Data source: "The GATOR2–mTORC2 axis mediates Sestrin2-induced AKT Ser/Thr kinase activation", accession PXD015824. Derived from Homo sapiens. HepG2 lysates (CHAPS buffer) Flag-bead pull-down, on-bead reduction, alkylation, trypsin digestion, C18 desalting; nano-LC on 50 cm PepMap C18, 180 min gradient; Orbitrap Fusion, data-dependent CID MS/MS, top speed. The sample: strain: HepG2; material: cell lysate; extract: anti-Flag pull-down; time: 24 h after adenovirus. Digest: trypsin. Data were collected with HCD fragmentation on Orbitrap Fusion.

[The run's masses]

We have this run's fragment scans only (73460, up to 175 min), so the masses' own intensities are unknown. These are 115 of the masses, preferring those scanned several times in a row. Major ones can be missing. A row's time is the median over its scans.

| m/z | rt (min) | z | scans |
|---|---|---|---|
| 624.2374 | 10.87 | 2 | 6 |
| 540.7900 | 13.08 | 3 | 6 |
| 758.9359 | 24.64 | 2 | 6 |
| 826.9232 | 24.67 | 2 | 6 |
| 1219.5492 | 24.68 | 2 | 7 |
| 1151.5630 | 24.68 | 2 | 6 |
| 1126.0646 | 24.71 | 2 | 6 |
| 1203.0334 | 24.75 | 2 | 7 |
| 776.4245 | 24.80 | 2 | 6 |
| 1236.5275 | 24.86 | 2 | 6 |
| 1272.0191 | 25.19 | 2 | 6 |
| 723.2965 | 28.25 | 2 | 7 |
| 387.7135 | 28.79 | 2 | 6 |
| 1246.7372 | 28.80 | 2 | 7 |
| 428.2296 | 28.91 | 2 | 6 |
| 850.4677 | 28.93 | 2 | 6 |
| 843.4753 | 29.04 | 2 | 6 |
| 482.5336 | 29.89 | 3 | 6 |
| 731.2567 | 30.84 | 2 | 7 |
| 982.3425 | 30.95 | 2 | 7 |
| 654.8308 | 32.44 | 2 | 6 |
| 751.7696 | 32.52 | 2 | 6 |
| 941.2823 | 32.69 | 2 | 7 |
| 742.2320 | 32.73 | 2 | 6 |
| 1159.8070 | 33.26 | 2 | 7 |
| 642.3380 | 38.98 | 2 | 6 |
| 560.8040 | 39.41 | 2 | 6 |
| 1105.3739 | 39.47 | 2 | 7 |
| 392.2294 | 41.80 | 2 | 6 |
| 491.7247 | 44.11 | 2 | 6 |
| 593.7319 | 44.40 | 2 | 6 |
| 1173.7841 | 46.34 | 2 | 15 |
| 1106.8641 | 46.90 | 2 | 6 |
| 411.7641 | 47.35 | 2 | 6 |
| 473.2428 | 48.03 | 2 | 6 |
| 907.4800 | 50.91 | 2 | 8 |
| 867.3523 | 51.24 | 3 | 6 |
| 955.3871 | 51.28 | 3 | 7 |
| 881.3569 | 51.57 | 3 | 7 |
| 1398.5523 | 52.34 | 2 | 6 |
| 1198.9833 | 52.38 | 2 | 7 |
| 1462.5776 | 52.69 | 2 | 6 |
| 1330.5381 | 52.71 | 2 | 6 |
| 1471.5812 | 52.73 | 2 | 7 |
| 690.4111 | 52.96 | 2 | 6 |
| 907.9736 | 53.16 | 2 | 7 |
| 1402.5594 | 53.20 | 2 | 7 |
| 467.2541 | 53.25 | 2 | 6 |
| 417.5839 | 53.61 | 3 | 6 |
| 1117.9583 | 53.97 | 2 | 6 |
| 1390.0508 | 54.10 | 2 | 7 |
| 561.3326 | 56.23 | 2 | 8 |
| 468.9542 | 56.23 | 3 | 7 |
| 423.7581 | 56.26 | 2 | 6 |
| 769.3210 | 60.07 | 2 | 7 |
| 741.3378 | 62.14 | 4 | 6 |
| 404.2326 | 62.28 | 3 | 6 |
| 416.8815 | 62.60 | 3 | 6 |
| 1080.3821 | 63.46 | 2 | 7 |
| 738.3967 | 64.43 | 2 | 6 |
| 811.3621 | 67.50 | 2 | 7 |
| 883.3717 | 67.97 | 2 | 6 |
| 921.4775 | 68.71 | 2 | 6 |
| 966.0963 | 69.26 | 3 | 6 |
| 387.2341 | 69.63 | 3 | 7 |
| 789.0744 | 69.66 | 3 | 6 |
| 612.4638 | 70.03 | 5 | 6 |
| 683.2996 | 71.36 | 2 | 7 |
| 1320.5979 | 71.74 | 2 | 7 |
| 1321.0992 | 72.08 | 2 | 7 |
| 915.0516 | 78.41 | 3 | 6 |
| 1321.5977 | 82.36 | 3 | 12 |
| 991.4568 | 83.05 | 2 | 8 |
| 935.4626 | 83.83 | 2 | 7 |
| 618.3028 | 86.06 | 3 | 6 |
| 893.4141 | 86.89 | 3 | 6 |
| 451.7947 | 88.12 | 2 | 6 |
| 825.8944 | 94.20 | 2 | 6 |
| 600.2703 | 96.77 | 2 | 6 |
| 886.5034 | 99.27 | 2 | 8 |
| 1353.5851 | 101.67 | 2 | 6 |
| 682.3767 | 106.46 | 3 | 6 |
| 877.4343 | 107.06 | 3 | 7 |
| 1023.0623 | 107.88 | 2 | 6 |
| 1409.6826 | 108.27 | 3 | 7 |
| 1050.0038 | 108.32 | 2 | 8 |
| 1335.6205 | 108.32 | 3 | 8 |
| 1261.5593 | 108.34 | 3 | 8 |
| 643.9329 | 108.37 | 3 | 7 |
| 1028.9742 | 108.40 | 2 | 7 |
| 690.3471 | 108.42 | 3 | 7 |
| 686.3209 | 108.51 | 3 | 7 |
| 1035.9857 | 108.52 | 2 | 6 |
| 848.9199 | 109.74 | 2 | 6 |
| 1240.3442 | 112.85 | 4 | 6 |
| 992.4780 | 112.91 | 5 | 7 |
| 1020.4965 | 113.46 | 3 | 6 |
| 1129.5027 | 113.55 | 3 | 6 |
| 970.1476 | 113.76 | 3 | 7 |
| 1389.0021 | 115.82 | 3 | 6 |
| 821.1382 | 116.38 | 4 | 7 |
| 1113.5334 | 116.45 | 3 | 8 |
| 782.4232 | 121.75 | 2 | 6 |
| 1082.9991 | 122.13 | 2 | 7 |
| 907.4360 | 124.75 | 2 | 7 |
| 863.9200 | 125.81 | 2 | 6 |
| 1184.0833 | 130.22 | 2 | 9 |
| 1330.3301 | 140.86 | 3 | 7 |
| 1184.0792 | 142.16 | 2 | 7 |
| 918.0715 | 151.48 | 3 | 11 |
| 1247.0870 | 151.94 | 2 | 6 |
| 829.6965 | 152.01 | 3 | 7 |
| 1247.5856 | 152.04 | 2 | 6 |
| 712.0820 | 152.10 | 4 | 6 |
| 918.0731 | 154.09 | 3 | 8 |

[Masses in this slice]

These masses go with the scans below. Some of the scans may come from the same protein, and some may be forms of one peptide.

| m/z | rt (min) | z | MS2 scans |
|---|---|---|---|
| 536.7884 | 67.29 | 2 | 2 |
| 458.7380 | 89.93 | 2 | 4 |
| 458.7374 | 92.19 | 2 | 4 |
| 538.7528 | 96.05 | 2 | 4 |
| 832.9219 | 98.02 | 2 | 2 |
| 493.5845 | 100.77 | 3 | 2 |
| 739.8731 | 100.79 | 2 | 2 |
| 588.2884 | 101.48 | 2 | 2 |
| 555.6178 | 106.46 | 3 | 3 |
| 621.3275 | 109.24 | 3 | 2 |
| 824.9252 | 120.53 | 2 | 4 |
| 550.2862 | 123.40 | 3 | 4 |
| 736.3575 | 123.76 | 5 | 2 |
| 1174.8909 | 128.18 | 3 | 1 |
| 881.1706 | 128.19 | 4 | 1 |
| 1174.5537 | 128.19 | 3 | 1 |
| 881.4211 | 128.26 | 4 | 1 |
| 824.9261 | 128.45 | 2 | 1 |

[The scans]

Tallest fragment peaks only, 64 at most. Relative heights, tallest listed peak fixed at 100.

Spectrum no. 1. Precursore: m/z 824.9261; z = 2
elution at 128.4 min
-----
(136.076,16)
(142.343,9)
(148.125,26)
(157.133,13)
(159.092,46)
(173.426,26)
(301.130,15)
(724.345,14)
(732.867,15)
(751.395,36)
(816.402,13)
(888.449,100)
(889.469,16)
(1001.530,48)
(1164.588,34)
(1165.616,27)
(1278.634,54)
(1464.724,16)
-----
Matches:
1) AIWNYIHC(cam)VFGIR [0.99]
Fragment assignments:
immonium Y: 136.076
a(2): 157.133
immonium W: 159.092
internal WN: 301.130
y(11)-NH3(2+): 724.345
y(11)(2+): 732.867
y(6): 751.395
prec-NH3(2+): 816.402
y(7): 888.449
y(8): 1001.530
y(9): 1164.588
y(10): 1278.634
y(11): 1464.724

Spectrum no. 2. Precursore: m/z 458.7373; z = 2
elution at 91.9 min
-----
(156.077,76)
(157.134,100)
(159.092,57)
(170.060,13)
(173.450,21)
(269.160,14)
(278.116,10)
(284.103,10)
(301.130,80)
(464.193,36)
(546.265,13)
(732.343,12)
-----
Relative to scan 1, this peptide measures about 732.38 Da lighter. Shifted by that mass: that scan's y(7) to 156.077 (y(1) here), y(8) to 269.160 (y(2) here), y(10) to 546.265 (y(4) here), y(11) to 732.343 (y(5) here).
Matches:
1) AIWNYIH [0.99]
Fragment assignments:
y(1): 156.077
a(2): 157.134
immonium W: 159.092
y(2): 269.160
internal WN: 301.130
internal WNY: 464.193
y(4): 546.265
y(5): 732.343

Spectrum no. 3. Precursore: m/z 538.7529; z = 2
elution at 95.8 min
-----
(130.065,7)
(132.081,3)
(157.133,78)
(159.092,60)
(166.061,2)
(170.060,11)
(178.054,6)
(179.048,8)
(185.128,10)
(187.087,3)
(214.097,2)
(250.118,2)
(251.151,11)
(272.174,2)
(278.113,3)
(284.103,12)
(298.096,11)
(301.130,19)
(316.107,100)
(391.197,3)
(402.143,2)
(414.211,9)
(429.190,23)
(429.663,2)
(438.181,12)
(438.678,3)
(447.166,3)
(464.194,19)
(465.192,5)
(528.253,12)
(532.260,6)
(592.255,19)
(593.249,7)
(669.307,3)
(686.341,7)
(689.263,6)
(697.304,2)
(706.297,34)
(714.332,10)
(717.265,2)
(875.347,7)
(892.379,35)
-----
Compared with scan 2, this peptide measures about 160.03 Da heavier. Moved by the same mass: that scan's y(1) to 316.107 (y(2) here), y(2) to 429.190 (y(3) here), y(4) to 706.297 (y(5) here), y(5) to 892.379 (y(6) here).
Matches:
1) AIWNYIHC(cam) [0.99]
Fragment assignments:
a(2): 157.133
immonium W: 159.092
y(1): 179.048
b(2): 185.128
internal NY-CO: 250.118
internal IH: 251.151
internal NY: 278.113
y(2)-H2O: 298.096
internal WN: 301.130
y(2): 316.107
internal NYI: 391.197
internal IWN: 414.211
y(3): 429.190
y(6)-NH3(2+): 438.181
internal WNY: 464.194
internal NYIH: 528.253
y(4): 592.255
y(5): 706.297
y(6)-NH3: 875.347
y(6): 892.379

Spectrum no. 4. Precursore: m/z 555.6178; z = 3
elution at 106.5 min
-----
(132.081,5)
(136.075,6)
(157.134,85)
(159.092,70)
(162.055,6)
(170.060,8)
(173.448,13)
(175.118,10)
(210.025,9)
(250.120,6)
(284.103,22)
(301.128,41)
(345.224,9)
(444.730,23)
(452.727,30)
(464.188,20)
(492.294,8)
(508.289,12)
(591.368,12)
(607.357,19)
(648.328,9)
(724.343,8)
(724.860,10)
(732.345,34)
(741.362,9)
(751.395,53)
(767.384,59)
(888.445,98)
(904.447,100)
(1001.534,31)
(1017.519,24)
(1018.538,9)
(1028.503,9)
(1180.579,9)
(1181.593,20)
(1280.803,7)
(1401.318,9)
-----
Compared with scan 1, this peptide measures about 15.99 Da heavier. The peaks in common include that scan's y(6), y(7) and y(8).
Matches:
1) AIW(ox)NYIHC(cam)VFGIR [0.55]
2) AIWNYIH(ox)C(cam)VFGIR [0.15]
3) another sequence or form [0.30]
Localization is not certain.
Fragment assignments, taking the likeliest candidate:
immonium Y: 136.075
a(2): 157.134
immonium W: 159.092
y(1): 175.118
y(3): 345.224
y(7)(2+): 444.730
y(4): 492.294
y(5): 591.368
y(11)-NH3(2+): 732.345
y(6): 751.395
y(7): 888.445
y(8): 1001.534

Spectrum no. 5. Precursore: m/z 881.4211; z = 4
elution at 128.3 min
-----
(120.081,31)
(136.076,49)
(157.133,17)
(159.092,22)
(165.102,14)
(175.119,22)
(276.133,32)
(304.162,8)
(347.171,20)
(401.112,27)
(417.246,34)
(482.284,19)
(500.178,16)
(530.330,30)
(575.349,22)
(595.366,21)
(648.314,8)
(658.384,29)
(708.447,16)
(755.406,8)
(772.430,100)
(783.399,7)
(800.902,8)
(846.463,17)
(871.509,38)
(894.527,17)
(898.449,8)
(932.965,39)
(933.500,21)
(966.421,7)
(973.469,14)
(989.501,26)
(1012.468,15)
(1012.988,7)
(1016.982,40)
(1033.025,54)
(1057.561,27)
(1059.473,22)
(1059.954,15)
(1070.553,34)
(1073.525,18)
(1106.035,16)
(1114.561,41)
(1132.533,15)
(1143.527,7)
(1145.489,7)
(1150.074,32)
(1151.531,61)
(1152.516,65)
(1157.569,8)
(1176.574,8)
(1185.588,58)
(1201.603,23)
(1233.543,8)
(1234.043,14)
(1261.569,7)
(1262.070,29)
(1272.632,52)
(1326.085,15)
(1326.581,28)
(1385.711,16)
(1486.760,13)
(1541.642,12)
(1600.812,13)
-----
Matches:
1) AIWNYIHC(cam)VFGIRYDDYDYGEVNQLLER with an M+1 precursor [0.99]
Fragment assignments:
immonium F: 120.081
immonium Y: 136.076
a(2): 157.133
immonium W: 159.092
y(1): 175.119
y(2): 304.162
y(3): 417.246
y(4): 530.330
b(5): 648.314
y(5): 658.384
y(6)-NH3: 755.406
y(6): 772.430
y(7): 871.509
b(7): 898.449
b(16)(2+): 1012.468
y(9): 1057.561
b(26)(3+): 1073.525
b(18)(2+): 1151.531
b(9): 1157.569
b(20)(2+): 1261.569
b(20)(2+) 13C: 1262.070
b(21)(2+): 1326.085
b(21)(2+) 13C: 1326.581

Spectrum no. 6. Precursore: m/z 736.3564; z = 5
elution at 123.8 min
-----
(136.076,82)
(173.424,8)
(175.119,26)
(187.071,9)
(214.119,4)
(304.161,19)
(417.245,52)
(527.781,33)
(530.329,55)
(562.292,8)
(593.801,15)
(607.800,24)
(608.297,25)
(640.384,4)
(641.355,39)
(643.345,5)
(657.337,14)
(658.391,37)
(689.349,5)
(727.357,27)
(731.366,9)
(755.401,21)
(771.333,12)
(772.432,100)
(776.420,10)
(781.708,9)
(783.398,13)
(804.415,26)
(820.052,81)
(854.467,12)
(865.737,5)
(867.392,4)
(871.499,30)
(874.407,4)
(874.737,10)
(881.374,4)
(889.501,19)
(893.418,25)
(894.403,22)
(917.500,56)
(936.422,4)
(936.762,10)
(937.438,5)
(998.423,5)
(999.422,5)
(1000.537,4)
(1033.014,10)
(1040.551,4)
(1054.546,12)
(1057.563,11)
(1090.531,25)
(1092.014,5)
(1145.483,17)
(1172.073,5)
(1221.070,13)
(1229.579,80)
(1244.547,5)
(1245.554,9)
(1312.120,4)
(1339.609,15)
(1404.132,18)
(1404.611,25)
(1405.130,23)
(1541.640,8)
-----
Matches:
1) RAIWNYIHC(cam)VFGIRYDDYDYGEVNQLLER [0.99]
Fragment assignments:
immonium Y: 136.076
y(1): 175.119
internal GE: 187.071
internal VN: 214.119
y(2): 304.161
y(3): 417.245
b(8)(2+): 527.781
y(4): 530.329
b(9)(2+): 607.800
b(9)(2+) 13C: 608.297
y(5)-H2O: 640.384
b(5): 641.355
b(10)(2+): 657.337
y(5): 658.391
b(17)(3+): 727.357
y(6)-NH3: 755.401
y(6): 772.432
a(6): 776.420
b(18)(3+): 781.708
b(6): 804.415
b(19)(3+): 820.052
y(7)-NH3: 854.467
y(7): 871.499
b(20)(3+): 874.407
b(20)(3+) 13C: 874.737
a(7): 889.501
b(21)(3+): 893.418
b(7): 917.500
b(22)(3+): 936.422
b(22)(3+) 13C: 936.762
y(8): 1000.537
b(16)(2+): 1033.014
y(9)-NH3: 1040.551
b(8): 1054.546
y(9): 1057.563
b(17)(2+): 1090.531
b(18)(2+): 1172.073
b(19)-NH3(2+): 1221.070
b(19)(2+): 1229.579
b(21)(2+): 1339.609
b(22)(2+): 1404.132

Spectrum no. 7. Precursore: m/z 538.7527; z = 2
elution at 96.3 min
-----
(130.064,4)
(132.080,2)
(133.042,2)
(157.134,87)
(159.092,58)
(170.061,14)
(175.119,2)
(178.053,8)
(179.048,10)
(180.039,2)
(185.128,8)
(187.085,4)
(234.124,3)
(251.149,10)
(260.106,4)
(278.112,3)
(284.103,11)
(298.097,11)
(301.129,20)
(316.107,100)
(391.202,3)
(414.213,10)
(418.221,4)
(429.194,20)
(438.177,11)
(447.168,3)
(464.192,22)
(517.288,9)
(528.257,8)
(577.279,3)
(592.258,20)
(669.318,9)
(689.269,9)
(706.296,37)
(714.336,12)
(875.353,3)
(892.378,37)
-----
The same precursor as scan 3. Shared peaks include that scan's b(2), y(1), y(2), y(3), y(4), y(5) and y(6).
Matches:
1) AIWNYIHC(cam) [0.99]
Fragment assignments:
immonium C(cam): 133.042
a(2): 157.134
immonium W: 159.092
y(1): 179.048
b(2): 185.128
internal IH: 251.149
internal NY: 278.112
y(2)-H2O: 298.097
internal WN: 301.129
y(2): 316.107
internal IWN: 414.213
y(3): 429.194
y(6)-NH3(2+): 438.177
internal WNY: 464.192
internal NYIH: 528.257
internal IWNY: 577.279
y(4): 592.258
y(5)-NH3: 689.269
y(5): 706.296
y(6)-NH3: 875.353
y(6): 892.378

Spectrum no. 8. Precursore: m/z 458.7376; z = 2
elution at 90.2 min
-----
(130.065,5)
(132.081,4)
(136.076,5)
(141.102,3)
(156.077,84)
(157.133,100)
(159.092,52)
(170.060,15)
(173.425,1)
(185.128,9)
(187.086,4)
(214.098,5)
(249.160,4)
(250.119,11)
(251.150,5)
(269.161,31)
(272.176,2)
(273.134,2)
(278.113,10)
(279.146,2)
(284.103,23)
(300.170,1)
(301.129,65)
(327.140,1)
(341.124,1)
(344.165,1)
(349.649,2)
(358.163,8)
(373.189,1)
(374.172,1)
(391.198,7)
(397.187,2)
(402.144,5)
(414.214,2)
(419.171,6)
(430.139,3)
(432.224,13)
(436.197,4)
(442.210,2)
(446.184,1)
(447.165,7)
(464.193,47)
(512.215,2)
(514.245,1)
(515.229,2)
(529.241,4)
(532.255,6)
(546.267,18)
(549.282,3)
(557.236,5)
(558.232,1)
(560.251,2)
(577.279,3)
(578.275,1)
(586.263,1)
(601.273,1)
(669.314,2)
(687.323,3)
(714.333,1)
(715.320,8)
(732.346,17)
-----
The same precursor as scan 2, but 2 min earlier. Recurring here: scan 2's y(1), y(2), y(4) and y(5).
Matches:
1) AIWNYIH [0.99]
Fragment assignments:
immonium Y: 136.076
y(1): 156.077
a(2): 157.133
immonium W: 159.092
b(2): 185.128
internal NY-CO: 250.119
y(2)-H2O: 251.150
y(2): 269.161
internal IW-CO: 272.176
internal WN-CO: 273.134
internal NY: 278.113
internal IW: 300.170
internal WN: 301.129
y(5)-NH3(2+): 358.163
internal NYI: 391.198
y(3)-H2O: 414.214
y(3): 432.224
internal WNY: 464.193
y(4)-NH3: 529.241
y(4): 546.267
internal IWNY: 577.279
y(5)-NH3: 715.320
y(5): 732.346

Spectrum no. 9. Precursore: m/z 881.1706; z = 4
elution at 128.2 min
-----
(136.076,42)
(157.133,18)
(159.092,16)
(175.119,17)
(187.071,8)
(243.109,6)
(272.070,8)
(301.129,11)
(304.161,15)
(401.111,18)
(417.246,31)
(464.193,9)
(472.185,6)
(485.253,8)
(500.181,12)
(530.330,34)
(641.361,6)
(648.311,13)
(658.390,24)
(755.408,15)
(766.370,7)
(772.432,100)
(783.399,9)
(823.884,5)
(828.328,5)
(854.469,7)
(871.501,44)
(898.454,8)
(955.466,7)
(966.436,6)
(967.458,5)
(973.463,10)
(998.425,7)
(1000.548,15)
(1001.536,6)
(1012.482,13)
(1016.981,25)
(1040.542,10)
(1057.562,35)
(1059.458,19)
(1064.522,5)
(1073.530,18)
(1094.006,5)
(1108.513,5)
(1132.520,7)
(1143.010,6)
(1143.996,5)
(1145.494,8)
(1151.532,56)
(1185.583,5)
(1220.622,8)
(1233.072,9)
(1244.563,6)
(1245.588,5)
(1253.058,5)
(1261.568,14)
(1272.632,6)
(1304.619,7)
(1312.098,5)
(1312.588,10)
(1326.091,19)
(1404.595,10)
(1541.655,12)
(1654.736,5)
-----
Relative to scan 6, this peptide measures about 156.09 Da lighter. Recurring here: that scan's y(2), y(3), y(4), y(5), y(6), y(7), y(8) and y(9). Moved by the same mass, divided by the ion's charge: that scan's b(5) to 485.253 (b(4) here), b(6) to 648.311 (b(5) here), b(8) to 898.454 (b(7) here), b(17)(2+) to 1012.482 (b(16)(2+) here), b(18)(2+) to 1094.006 (b(17)(2+) here).
Matches:
1) AIWNYIHC(cam)VFGIRYDDYDYGEVNQLLER [0.99]
Fragment assignments:
immonium Y: 136.076
a(2): 157.133
immonium W: 159.092
y(1): 175.119
internal GE: 187.071
internal NQ: 243.109
internal WN: 301.129
y(2): 304.161
y(3): 417.246
internal WNY: 464.193
b(4): 485.253
y(4): 530.330
y(5)-NH3: 641.361
b(5): 648.311
y(5): 658.390
y(6)-NH3: 755.408
y(6): 772.432
y(7)-NH3: 854.469
y(7): 871.501
b(7): 898.454
y(8): 1000.548
b(16)(2+): 1012.482
y(9)-NH3: 1040.542
y(9): 1057.562
b(17)(2+): 1094.006
b(18)-NH3(2+): 1143.010
b(18)(2+): 1151.532
y(10): 1220.622
b(19)(2+): 1233.072
b(20)-NH3(2+): 1253.058
b(20)(2+): 1261.568
b(10): 1304.619
y(21)(2+): 1312.588
b(21)(2+): 1326.091

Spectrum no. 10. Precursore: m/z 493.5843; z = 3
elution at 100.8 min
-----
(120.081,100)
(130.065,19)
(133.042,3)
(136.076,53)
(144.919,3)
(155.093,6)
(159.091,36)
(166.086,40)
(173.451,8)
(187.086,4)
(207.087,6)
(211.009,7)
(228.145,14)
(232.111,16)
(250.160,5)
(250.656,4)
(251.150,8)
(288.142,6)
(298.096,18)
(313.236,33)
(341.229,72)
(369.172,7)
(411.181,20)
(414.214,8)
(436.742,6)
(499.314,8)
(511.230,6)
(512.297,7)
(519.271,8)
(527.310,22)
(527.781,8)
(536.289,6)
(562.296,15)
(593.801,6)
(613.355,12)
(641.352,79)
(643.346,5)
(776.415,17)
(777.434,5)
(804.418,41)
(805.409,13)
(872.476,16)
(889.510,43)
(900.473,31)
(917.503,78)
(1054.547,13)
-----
Relative to scan 6, the neutral mass is about 2199.01 Da lighter. Shared peaks include scan 6's b(5), b(6), b(7), b(8) and b(8)(2+).
Matches:
1) RAIWNYIHC(cam)VF [0.99]
Fragment assignments:
immonium F: 120.081
immonium C(cam): 133.042
immonium Y: 136.076
immonium W: 159.091
y(1): 166.086
b(2): 228.145
internal IH: 251.150
internal HC(cam): 298.096
a(3): 313.236
b(3): 341.229
internal IHC(cam): 411.181
internal IWN: 414.214
a(4): 499.314
b(8)-NH3(2+): 519.271
b(4): 527.310
b(8)(2+): 527.781
a(5): 613.355
b(5): 641.352
a(6): 776.415
b(6): 804.418
a(7): 889.510
b(7)-NH3: 900.473
b(7): 917.503
b(8): 1054.547

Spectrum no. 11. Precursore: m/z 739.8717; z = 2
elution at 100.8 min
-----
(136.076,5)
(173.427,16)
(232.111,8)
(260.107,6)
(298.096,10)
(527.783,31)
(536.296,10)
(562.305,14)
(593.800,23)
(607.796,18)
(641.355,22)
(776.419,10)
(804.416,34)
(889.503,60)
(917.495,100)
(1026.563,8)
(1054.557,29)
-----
The same neutral mass as scan 10, at another charge and at about the same time. Shared peaks include that scan's b(5), b(6), b(7), b(8) and b(8)(2+).
Matches:
1) RAIWNYIHC(cam)VF [0.99]
Fragment assignments:
immonium Y: 136.076
internal C(cam)V-CO: 232.111
internal C(cam)V: 260.107
internal HC(cam): 298.096
b(8)(2+): 527.783
b(9)(2+): 607.796
b(5): 641.355
a(6): 776.419
b(6): 804.416
a(7): 889.503
b(7): 917.495
a(8): 1026.563
b(8): 1054.557

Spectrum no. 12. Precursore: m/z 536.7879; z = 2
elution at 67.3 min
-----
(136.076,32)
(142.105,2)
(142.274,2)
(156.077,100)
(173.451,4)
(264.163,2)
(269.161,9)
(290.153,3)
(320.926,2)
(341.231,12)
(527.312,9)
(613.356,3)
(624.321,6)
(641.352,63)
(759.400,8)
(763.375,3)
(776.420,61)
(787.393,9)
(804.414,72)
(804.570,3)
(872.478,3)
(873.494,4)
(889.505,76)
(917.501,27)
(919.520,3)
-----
Against scan 8, this peptide measures about 156.10 Da heavier. The peaks in common include scan 8's y(1) and y(2). Shifted by that mass: scan 8's b(2) to 341.231 (b(3) here).
Matches:
1) RAIWNYIH [0.99]
Fragment assignments:
immonium Y: 136.076
y(1): 156.077
b(4)(2+): 264.163
y(2): 269.161
b(3): 341.231
b(4): 527.312
a(5): 613.356
b(5)-NH3: 624.321
b(5): 641.352
a(6): 776.420
b(6)-NH3: 787.393
b(6): 804.414
a(7): 889.505
b(7): 917.501

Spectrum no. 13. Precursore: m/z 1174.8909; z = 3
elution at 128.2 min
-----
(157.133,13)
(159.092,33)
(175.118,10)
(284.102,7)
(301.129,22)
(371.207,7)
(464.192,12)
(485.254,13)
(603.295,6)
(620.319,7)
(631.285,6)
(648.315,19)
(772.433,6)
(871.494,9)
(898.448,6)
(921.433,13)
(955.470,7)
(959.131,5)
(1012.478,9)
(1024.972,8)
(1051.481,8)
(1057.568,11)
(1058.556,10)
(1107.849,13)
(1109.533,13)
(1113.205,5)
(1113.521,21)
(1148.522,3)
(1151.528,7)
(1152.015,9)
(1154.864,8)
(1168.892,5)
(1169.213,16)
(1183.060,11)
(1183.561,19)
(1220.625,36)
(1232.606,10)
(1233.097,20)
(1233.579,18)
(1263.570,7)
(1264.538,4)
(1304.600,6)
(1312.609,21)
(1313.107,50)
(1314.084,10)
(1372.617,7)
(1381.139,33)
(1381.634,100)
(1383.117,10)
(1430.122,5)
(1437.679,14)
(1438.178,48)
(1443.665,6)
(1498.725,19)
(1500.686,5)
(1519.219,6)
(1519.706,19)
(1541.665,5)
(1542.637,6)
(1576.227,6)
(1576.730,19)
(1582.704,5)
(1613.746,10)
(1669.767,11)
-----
Matches:
1) AIWNYIHC(cam)VFGIRYDDYDYGEVNQLLER with an M+1 precursor [0.99]
Fragment assignments:
a(2): 157.133
immonium W: 159.092
y(1): 175.118
b(3): 371.207
internal WNY: 464.192
b(4): 485.254
a(5): 620.319
b(5)-NH3: 631.285
b(5): 648.315
y(6): 772.433
y(7): 871.494
b(7): 898.448
b(16)(2+): 1012.478
y(9): 1057.568
y(18)(2+): 1109.533
b(18)(2+): 1151.528
prec-NH3(3+): 1168.892
y(19)(2+): 1183.060
y(19)(2+) 13C: 1183.561
y(10): 1220.625
y(20)(2+): 1232.606
y(20)(2+) 13C: 1233.097
b(10): 1304.600
y(21)(2+): 1312.609
y(21)(2+) 13C: 1313.107
y(22)-NH3(2+): 1372.617
y(22)(2+): 1381.139
y(22)(2+) 13C: 1381.634
y(23)(2+): 1437.679
y(23)(2+) 13C: 1438.178
y(12): 1498.725
y(24)(2+): 1519.219
y(25)(2+): 1576.227
y(25)(2+) 13C: 1576.730
y(13): 1613.746

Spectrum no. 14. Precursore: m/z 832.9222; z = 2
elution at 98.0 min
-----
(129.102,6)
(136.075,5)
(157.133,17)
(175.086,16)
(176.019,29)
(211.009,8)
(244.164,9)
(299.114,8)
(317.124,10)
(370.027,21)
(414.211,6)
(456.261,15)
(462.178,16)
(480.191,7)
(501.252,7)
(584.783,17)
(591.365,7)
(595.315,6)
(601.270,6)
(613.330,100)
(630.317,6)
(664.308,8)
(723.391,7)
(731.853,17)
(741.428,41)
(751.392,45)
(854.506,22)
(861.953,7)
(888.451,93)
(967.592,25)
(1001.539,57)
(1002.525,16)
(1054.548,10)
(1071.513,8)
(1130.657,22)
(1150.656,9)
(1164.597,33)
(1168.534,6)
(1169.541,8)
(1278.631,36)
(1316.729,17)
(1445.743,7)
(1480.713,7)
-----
Compared with scan 1, this peptide measures about 15.99 Da heavier. Shared peaks include scan 1's y(6), y(7), y(8), y(9) and y(10). Shifted by that mass: scan 1's y(11) to 1480.713.
Matches:
1) AIW(ox)NYIHC(cam)VFGIR [0.90]
Fragment assignments:
immonium Y: 136.075
a(2): 157.133
internal YIH: 414.211
internal W(ox)NY: 480.191
b(4): 501.252
y(5): 591.365
b(5): 664.308
y(6): 751.392
y(7): 888.451
y(8): 1001.539
y(9): 1164.597
y(10): 1278.631
y(11): 1480.713

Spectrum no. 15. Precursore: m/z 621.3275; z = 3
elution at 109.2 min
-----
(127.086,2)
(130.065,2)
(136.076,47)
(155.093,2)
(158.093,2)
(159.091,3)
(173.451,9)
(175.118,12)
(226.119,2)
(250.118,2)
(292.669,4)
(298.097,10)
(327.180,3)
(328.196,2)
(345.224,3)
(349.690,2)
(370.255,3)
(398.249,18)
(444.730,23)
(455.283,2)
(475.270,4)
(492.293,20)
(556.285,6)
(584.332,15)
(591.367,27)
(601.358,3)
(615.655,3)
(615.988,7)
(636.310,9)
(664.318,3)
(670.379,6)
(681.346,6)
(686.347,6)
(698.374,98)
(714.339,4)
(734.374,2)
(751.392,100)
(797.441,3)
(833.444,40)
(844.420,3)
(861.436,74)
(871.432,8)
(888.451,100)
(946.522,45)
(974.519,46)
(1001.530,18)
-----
Relative to scan 1, this peptide measures about 213.12 Da heavier. Recurring here: that scan's y(6), y(7) and y(8).
Matches:
1) (cam)-RAIWNYIHC(cam)VFGIR [0.65]
2) another sequence or form [0.35]
Fragment assignments:
immonium Y: 136.076
y(1)-NH3: 158.093
immonium W: 159.091
y(1): 175.118
b(4)(2+): 292.669
internal HC(cam): 298.097
y(3)-NH3: 328.196
y(3): 345.224
b(5)(2+): 349.690
a(3): 370.255
b(3): 398.249
y(7)(2+): 444.730
y(4)-NH3: 475.270
y(4): 492.293
b(4): 584.332
y(5): 591.367
prec-NH3(3+): 615.655
b(9)(2+): 636.310
a(5): 670.379
b(5)-NH3: 681.346
b(5): 698.374
y(6): 751.392
a(6): 833.444
b(6): 861.436
y(7)-NH3: 871.432
y(7): 888.451
a(7): 946.522
b(7): 974.519
y(8): 1001.530

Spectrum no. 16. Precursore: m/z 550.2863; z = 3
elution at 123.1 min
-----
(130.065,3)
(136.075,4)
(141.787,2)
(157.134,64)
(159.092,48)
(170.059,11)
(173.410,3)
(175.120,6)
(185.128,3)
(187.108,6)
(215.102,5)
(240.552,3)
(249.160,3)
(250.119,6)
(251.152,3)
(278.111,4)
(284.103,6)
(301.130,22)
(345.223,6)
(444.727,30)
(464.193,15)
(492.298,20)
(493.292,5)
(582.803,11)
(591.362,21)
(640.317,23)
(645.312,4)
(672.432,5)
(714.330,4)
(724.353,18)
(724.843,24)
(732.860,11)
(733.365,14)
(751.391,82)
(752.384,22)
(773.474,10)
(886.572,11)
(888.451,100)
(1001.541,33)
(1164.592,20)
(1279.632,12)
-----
The same neutral mass as scan 1, at another charge, but 5 min earlier. The peaks in common include scan 1's y(6), y(7), y(8), y(9) and y(11)(2+).
Matches:
1) AIWNYIHC(cam)VFGIR [0.99]
Fragment assignments:
immonium Y: 136.075
a(2): 157.134
immonium W: 159.092
y(1): 175.120
b(2): 185.128
internal NY-CO: 250.119
internal IH: 251.152
internal NY: 278.111
internal WN: 301.130
y(3): 345.223
y(7)(2+): 444.727
internal WNY: 464.193
y(4): 492.298
y(9)(2+): 582.803
y(5): 591.362
y(11)-NH3(2+): 724.353
y(11)(2+): 732.860
y(11)(2+) 13C: 733.365
y(6): 751.391
y(7): 888.451
y(8): 1001.541
y(9): 1164.592

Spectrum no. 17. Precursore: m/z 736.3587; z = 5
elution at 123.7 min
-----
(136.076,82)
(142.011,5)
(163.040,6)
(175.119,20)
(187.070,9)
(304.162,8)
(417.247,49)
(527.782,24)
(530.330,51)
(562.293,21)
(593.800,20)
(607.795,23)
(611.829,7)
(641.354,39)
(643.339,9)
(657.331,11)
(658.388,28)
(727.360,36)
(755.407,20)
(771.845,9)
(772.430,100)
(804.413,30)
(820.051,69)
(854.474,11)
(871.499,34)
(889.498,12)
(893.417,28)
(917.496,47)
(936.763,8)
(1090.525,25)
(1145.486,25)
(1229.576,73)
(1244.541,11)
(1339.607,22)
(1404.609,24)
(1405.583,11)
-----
Same precursor as scan 6 and at about the same time. The peaks in common include scan 6's b(21)(3+), y(1), y(2), y(3), y(4), y(5), y(6) and y(7).
Matches:
1) RAIWNYIHC(cam)VFGIRYDDYDYGEVNQLLER [0.99]
Fragment assignments:
immonium Y: 136.076
y(1): 175.119
internal GE: 187.070
y(2): 304.162
y(3): 417.247
b(8)(2+): 527.782
y(4): 530.330
b(9)(2+): 607.795
b(5): 641.354
b(10)(2+): 657.331
y(5): 658.388
b(17)(3+): 727.360
y(6)-NH3: 755.407
y(6): 772.430
b(6): 804.413
b(19)(3+): 820.051
y(7)-NH3: 854.474
y(7): 871.499
a(7): 889.498
b(21)(3+): 893.417
b(7): 917.496
b(17)(2+): 1090.525
b(19)(2+): 1229.576
b(21)(2+): 1339.607

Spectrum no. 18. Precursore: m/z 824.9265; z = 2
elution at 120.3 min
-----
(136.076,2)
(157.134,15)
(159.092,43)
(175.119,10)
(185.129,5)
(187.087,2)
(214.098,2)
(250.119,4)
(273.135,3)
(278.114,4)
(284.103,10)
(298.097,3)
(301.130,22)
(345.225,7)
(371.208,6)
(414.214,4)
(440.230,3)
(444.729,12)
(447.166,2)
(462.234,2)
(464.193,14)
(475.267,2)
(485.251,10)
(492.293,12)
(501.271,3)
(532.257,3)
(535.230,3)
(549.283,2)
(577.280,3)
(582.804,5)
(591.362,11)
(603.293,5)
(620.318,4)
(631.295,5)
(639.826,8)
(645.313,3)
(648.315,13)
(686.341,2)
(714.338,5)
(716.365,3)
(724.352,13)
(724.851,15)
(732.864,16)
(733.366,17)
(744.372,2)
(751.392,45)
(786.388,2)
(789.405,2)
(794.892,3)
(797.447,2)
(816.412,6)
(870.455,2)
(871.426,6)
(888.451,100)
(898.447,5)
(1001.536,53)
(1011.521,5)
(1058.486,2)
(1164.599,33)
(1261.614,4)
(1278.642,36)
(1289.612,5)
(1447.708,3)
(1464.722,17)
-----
The same precursor as scan 1, but 8 min earlier. The peaks in common include scan 1's y(6), y(7), y(8), y(9), y(10), y(11) and y(11)(2+).
Matches:
1) AIWNYIHC(cam)VFGIR [0.99]
Fragment assignments:
immonium Y: 136.076
a(2): 157.134
immonium W: 159.092
y(1): 175.119
b(2): 185.129
internal NY-CO: 250.119
internal WN-CO: 273.135
internal NY: 278.114
internal HC(cam): 298.097
internal WN: 301.130
y(3): 345.225
b(3): 371.208
internal IWN: 414.214
y(7)(2+): 444.729
internal WNY: 464.193
y(4)-NH3: 475.267
b(4): 485.251
y(4): 492.293
y(8)(2+): 501.271
internal IWNY: 577.280
y(9)(2+): 582.804
y(5): 591.362
a(5): 620.318
y(10)(2+): 639.826
b(5): 648.315
y(11)-NH3(2+): 724.352
y(11)-NH3(2+) 13C: 724.851
y(11)(2+): 732.864
y(11)(2+) 13C: 733.366
b(6)-NH3: 744.372
y(6): 751.392
y(12)(2+): 789.405
prec-NH3(2+): 816.412
y(7)-NH3: 871.426
y(7): 888.451
y(8): 1001.536
b(8): 1058.486
y(9): 1164.599
y(10)-NH3: 1261.614
y(10): 1278.642
y(11): 1464.722

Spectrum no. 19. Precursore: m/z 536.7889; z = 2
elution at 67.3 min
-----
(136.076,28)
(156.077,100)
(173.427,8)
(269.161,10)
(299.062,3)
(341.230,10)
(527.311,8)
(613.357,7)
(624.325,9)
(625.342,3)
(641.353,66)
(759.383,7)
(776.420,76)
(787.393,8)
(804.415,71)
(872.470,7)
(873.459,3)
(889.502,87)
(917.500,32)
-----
Same precursor as scan 12 and at about the same time. Shared peaks include scan 12's b(3), b(4), b(5), b(6), b(7), y(1) and y(2).
Matches:
1) RAIWNYIH [0.99]
Fragment assignments:
immonium Y: 136.076
y(1): 156.077
y(2): 269.161
b(3): 341.230
b(4): 527.311
a(5): 613.357
b(5)-NH3: 624.325
b(5): 641.353
a(6): 776.420
b(6)-NH3: 787.393
b(6): 804.415
a(7): 889.502
b(7): 917.500

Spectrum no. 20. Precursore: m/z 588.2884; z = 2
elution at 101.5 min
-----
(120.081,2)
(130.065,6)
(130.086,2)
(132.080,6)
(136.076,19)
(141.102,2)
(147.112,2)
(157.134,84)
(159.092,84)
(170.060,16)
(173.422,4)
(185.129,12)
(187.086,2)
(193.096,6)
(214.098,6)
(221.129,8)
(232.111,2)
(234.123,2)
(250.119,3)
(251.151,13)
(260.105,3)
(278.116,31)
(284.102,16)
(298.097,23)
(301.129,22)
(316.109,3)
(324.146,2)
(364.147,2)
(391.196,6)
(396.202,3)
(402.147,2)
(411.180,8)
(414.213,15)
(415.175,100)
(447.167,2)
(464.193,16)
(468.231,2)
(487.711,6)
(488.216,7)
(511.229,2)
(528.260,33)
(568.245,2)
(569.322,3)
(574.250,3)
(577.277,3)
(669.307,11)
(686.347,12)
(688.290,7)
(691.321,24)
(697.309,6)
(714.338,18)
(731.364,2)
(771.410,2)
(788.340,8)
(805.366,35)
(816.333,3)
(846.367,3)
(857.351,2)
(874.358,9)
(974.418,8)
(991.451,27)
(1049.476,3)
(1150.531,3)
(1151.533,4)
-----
Against scan 3, the neutral mass is about 99.07 Da heavier. Recurring here: that scan's b(2). Shifted by that mass: scan 3's y(1) to 278.116 (y(2) here), y(2) to 415.175 (y(3) here), y(3) to 528.260 (y(4) here), y(4) to 691.321 (y(5) here), y(5) to 805.366 (y(6) here).
Matches:
1) AIWNYIHC(cam)V [0.99]
Fragment assignments:
immonium Y: 136.076
a(2): 157.134
immonium W: 159.092
b(2): 185.129
internal IH: 251.151
y(2)-H2O: 260.105
y(2): 278.116
internal HC(cam): 298.097
internal WN: 301.129
internal NYI: 391.196
internal IHC(cam): 411.180
internal IWN: 414.213
y(3): 415.175
internal WNY: 464.193
b(4)-NH3: 468.231
y(7)-NH3(2+): 487.711
y(7)-NH3(2+) 13C: 488.216
y(4): 528.260
internal IWNY: 577.277
y(5): 691.321
y(6)-NH3: 788.340
y(6): 805.366
y(7)-NH3: 974.418
y(7): 991.451

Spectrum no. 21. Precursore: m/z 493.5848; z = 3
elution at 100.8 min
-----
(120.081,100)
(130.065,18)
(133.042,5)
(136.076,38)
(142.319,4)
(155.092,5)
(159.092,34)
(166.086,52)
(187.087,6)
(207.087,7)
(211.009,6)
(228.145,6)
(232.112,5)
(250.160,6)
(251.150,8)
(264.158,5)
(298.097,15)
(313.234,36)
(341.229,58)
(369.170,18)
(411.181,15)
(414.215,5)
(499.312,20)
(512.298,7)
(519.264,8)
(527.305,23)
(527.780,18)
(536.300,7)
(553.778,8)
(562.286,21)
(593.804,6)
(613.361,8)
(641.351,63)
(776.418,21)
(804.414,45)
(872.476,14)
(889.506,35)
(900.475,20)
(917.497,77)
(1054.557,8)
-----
The same precursor as scan 10 and at about the same time. The peaks in common include that scan's b(3), b(4), b(5), b(6), b(7), b(8), b(8)(2+) and y(1).
Matches:
1) RAIWNYIHC(cam)VF [0.99]
Fragment assignments:
immonium F: 120.081
immonium C(cam): 133.042
immonium Y: 136.076
immonium W: 159.092
y(1): 166.086
b(2): 228.145
internal IH: 251.150
b(4)(2+): 264.158
internal HC(cam): 298.097
a(3): 313.234
b(3): 341.229
internal IHC(cam): 411.181
internal IWN: 414.215
a(4): 499.312
b(8)-NH3(2+): 519.264
b(4): 527.305
b(8)(2+): 527.780
b(5): 641.351
a(6): 776.418
b(6): 804.414
a(7): 889.506
b(7)-NH3: 900.475
b(7): 917.497
b(8): 1054.557

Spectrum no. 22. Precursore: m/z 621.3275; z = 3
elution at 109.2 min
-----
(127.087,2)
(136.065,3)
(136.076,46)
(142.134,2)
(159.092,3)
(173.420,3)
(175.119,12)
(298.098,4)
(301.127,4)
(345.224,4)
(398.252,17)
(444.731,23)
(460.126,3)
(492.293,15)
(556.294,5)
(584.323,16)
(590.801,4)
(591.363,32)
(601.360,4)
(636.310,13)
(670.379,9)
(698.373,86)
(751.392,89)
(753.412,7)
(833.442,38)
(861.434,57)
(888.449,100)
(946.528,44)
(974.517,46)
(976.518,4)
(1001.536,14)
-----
Compared with scan 18, this peptide measures about 213.12 Da heavier. Shared peaks include that scan's y(1), y(3), y(4), y(5), y(6), y(7), y(7)(2+) and y(8). Moved by the same mass: that scan's b(2) to 398.252 (b(3) here), b(3) to 584.323 (b(4) here), b(4) to 698.373 (b(5) here), b(5) to 861.434 (b(6) here).
Matches:
1) (cam)-RAIWNYIHC(cam)VFGIR [0.65]
2) another sequence or form [0.35]
Fragment assignments:
immonium Y: 136.076
immonium W: 159.092
y(1): 175.119
internal HC(cam): 298.098
internal WN: 301.127
y(3): 345.224
b(3): 398.252
y(7)(2+): 444.731
y(4): 492.293
b(8)(2+): 556.294
b(4): 584.323
y(5): 591.363
b(9)(2+): 636.310
a(5): 670.379
b(5): 698.373
y(6): 751.392
a(6): 833.442
b(6): 861.434
y(7): 888.449
a(7): 946.528
b(7): 974.517
y(8): 1001.536

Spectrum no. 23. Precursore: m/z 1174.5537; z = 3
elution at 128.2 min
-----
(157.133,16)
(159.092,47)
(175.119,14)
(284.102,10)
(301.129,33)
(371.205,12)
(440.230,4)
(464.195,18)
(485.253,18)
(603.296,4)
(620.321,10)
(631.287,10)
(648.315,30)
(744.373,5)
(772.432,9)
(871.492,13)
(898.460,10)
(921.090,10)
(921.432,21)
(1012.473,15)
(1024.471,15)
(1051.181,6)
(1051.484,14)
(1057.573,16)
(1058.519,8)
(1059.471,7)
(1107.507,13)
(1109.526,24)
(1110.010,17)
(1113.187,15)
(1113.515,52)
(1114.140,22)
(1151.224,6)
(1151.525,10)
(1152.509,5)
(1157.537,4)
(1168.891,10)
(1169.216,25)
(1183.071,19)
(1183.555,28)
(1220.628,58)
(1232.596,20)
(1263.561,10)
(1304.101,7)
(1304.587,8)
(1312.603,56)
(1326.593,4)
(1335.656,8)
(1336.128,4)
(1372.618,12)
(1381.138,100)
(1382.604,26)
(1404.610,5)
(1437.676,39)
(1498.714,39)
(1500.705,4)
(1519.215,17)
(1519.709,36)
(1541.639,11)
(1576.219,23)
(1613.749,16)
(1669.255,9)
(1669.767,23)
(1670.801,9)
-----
The same neutral mass as scan 9, at another charge and at about the same time. The peaks in common include that scan's b(16)(2+), b(18)(2+), y(1), y(6), y(7), y(9), y(10) and y(21)(2+).
Matches:
1) AIWNYIHC(cam)VFGIRYDDYDYGEVNQLLER [0.99]
Fragment assignments:
a(2): 157.133
immonium W: 159.092
y(1): 175.119
internal WN: 301.129
b(3): 371.205
internal WNY: 464.195
b(4): 485.253
a(5): 620.321
b(5)-NH3: 631.287
b(5): 648.315
b(6)-NH3: 744.373
y(6): 772.432
y(7): 871.492
b(7): 898.460
b(16)(2+): 1012.473
y(16)(2+): 1024.471
y(9): 1057.573
y(18)(2+): 1109.526
y(26)(3+): 1113.187
y(26)(3+) 13C: 1113.515
b(18)(2+): 1151.525
prec-NH3(3+): 1168.891
prec-NH3(3+) 13C: 1169.216
y(19)(2+): 1183.071
y(10): 1220.628
y(20)(2+): 1232.596
y(21)-NH3(2+): 1304.101
y(21)(2+): 1312.603
y(11): 1335.656
y(22)-NH3(2+): 1372.618
y(22)(2+): 1381.138
y(23)(2+): 1437.676
y(12): 1498.714
y(24)(2+): 1519.215
y(24)(2+) 13C: 1519.709
y(25)(2+): 1576.219
y(13): 1613.749
y(26)(2+): 1669.255
y(26)(2+) 13C: 1669.767

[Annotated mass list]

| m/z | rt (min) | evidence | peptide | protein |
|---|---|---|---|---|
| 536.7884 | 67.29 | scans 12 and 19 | RAIWNYIH | SESN2 (or a close relative) |
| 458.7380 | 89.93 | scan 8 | AIWNYIH | SESN2 (or a close relative) |
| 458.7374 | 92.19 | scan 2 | AIWNYIH | SESN2 (or a close relative) |
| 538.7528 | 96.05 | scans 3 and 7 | AIWNYIHC(cam) | SESN2 (or a close relative) |
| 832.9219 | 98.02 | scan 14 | AIW(ox)NYIHC(cam)VFGIR | SESN2 |
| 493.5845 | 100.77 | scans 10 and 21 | RAIWNYIHC(cam)VF | SESN2 |
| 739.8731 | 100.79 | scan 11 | RAIWNYIHC(cam)VF | SESN2 |
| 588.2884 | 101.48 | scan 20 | AIWNYIHC(cam)V | SESN2 |
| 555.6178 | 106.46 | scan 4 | AIW(ox)NYIHC(cam)VFGIR (uncertain) | SESN2, if the peptide is right |
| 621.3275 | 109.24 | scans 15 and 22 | (cam)-RAIWNYIHC(cam)VFGIR (uncertain) | SESN2, if the peptide is right |
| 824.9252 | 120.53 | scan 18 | AIWNYIHC(cam)VFGIR | SESN2 |
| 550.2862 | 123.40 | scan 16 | AIWNYIHC(cam)VFGIR | SESN2 |
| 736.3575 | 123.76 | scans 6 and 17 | RAIWNYIHC(cam)VFGIRYDDYDYGEVNQLLER | SESN2 |
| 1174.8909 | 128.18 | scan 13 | AIWNYIHC(cam)VFGIRYDDYDYGEVNQLLER with an M+1 precursor | SESN2 |
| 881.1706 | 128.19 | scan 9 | AIWNYIHC(cam)VFGIRYDDYDYGEVNQLLER | SESN2 |
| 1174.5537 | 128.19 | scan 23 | AIWNYIHC(cam)VFGIRYDDYDYGEVNQLLER | SESN2 |
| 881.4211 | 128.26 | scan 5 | AIWNYIHC(cam)VFGIRYDDYDYGEVNQLLER with an M+1 precursor | SESN2 |
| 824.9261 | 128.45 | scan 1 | AIWNYIHC(cam)VFGIR | SESN2 |

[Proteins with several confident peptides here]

- Scans 1, 2, 3, 5, 6, 7, 8, 9, 10, 11, 12, 13, 14, 16, 17, 18, 19, 20, 21 and 23: 8 peptides of Sestrin-2 (SESN2, P58004). These scans cover residues 391-419 of its 480 residues. 3 of the peptides could also come from a close relative. Scans 4, 15 and 22 may belong here too.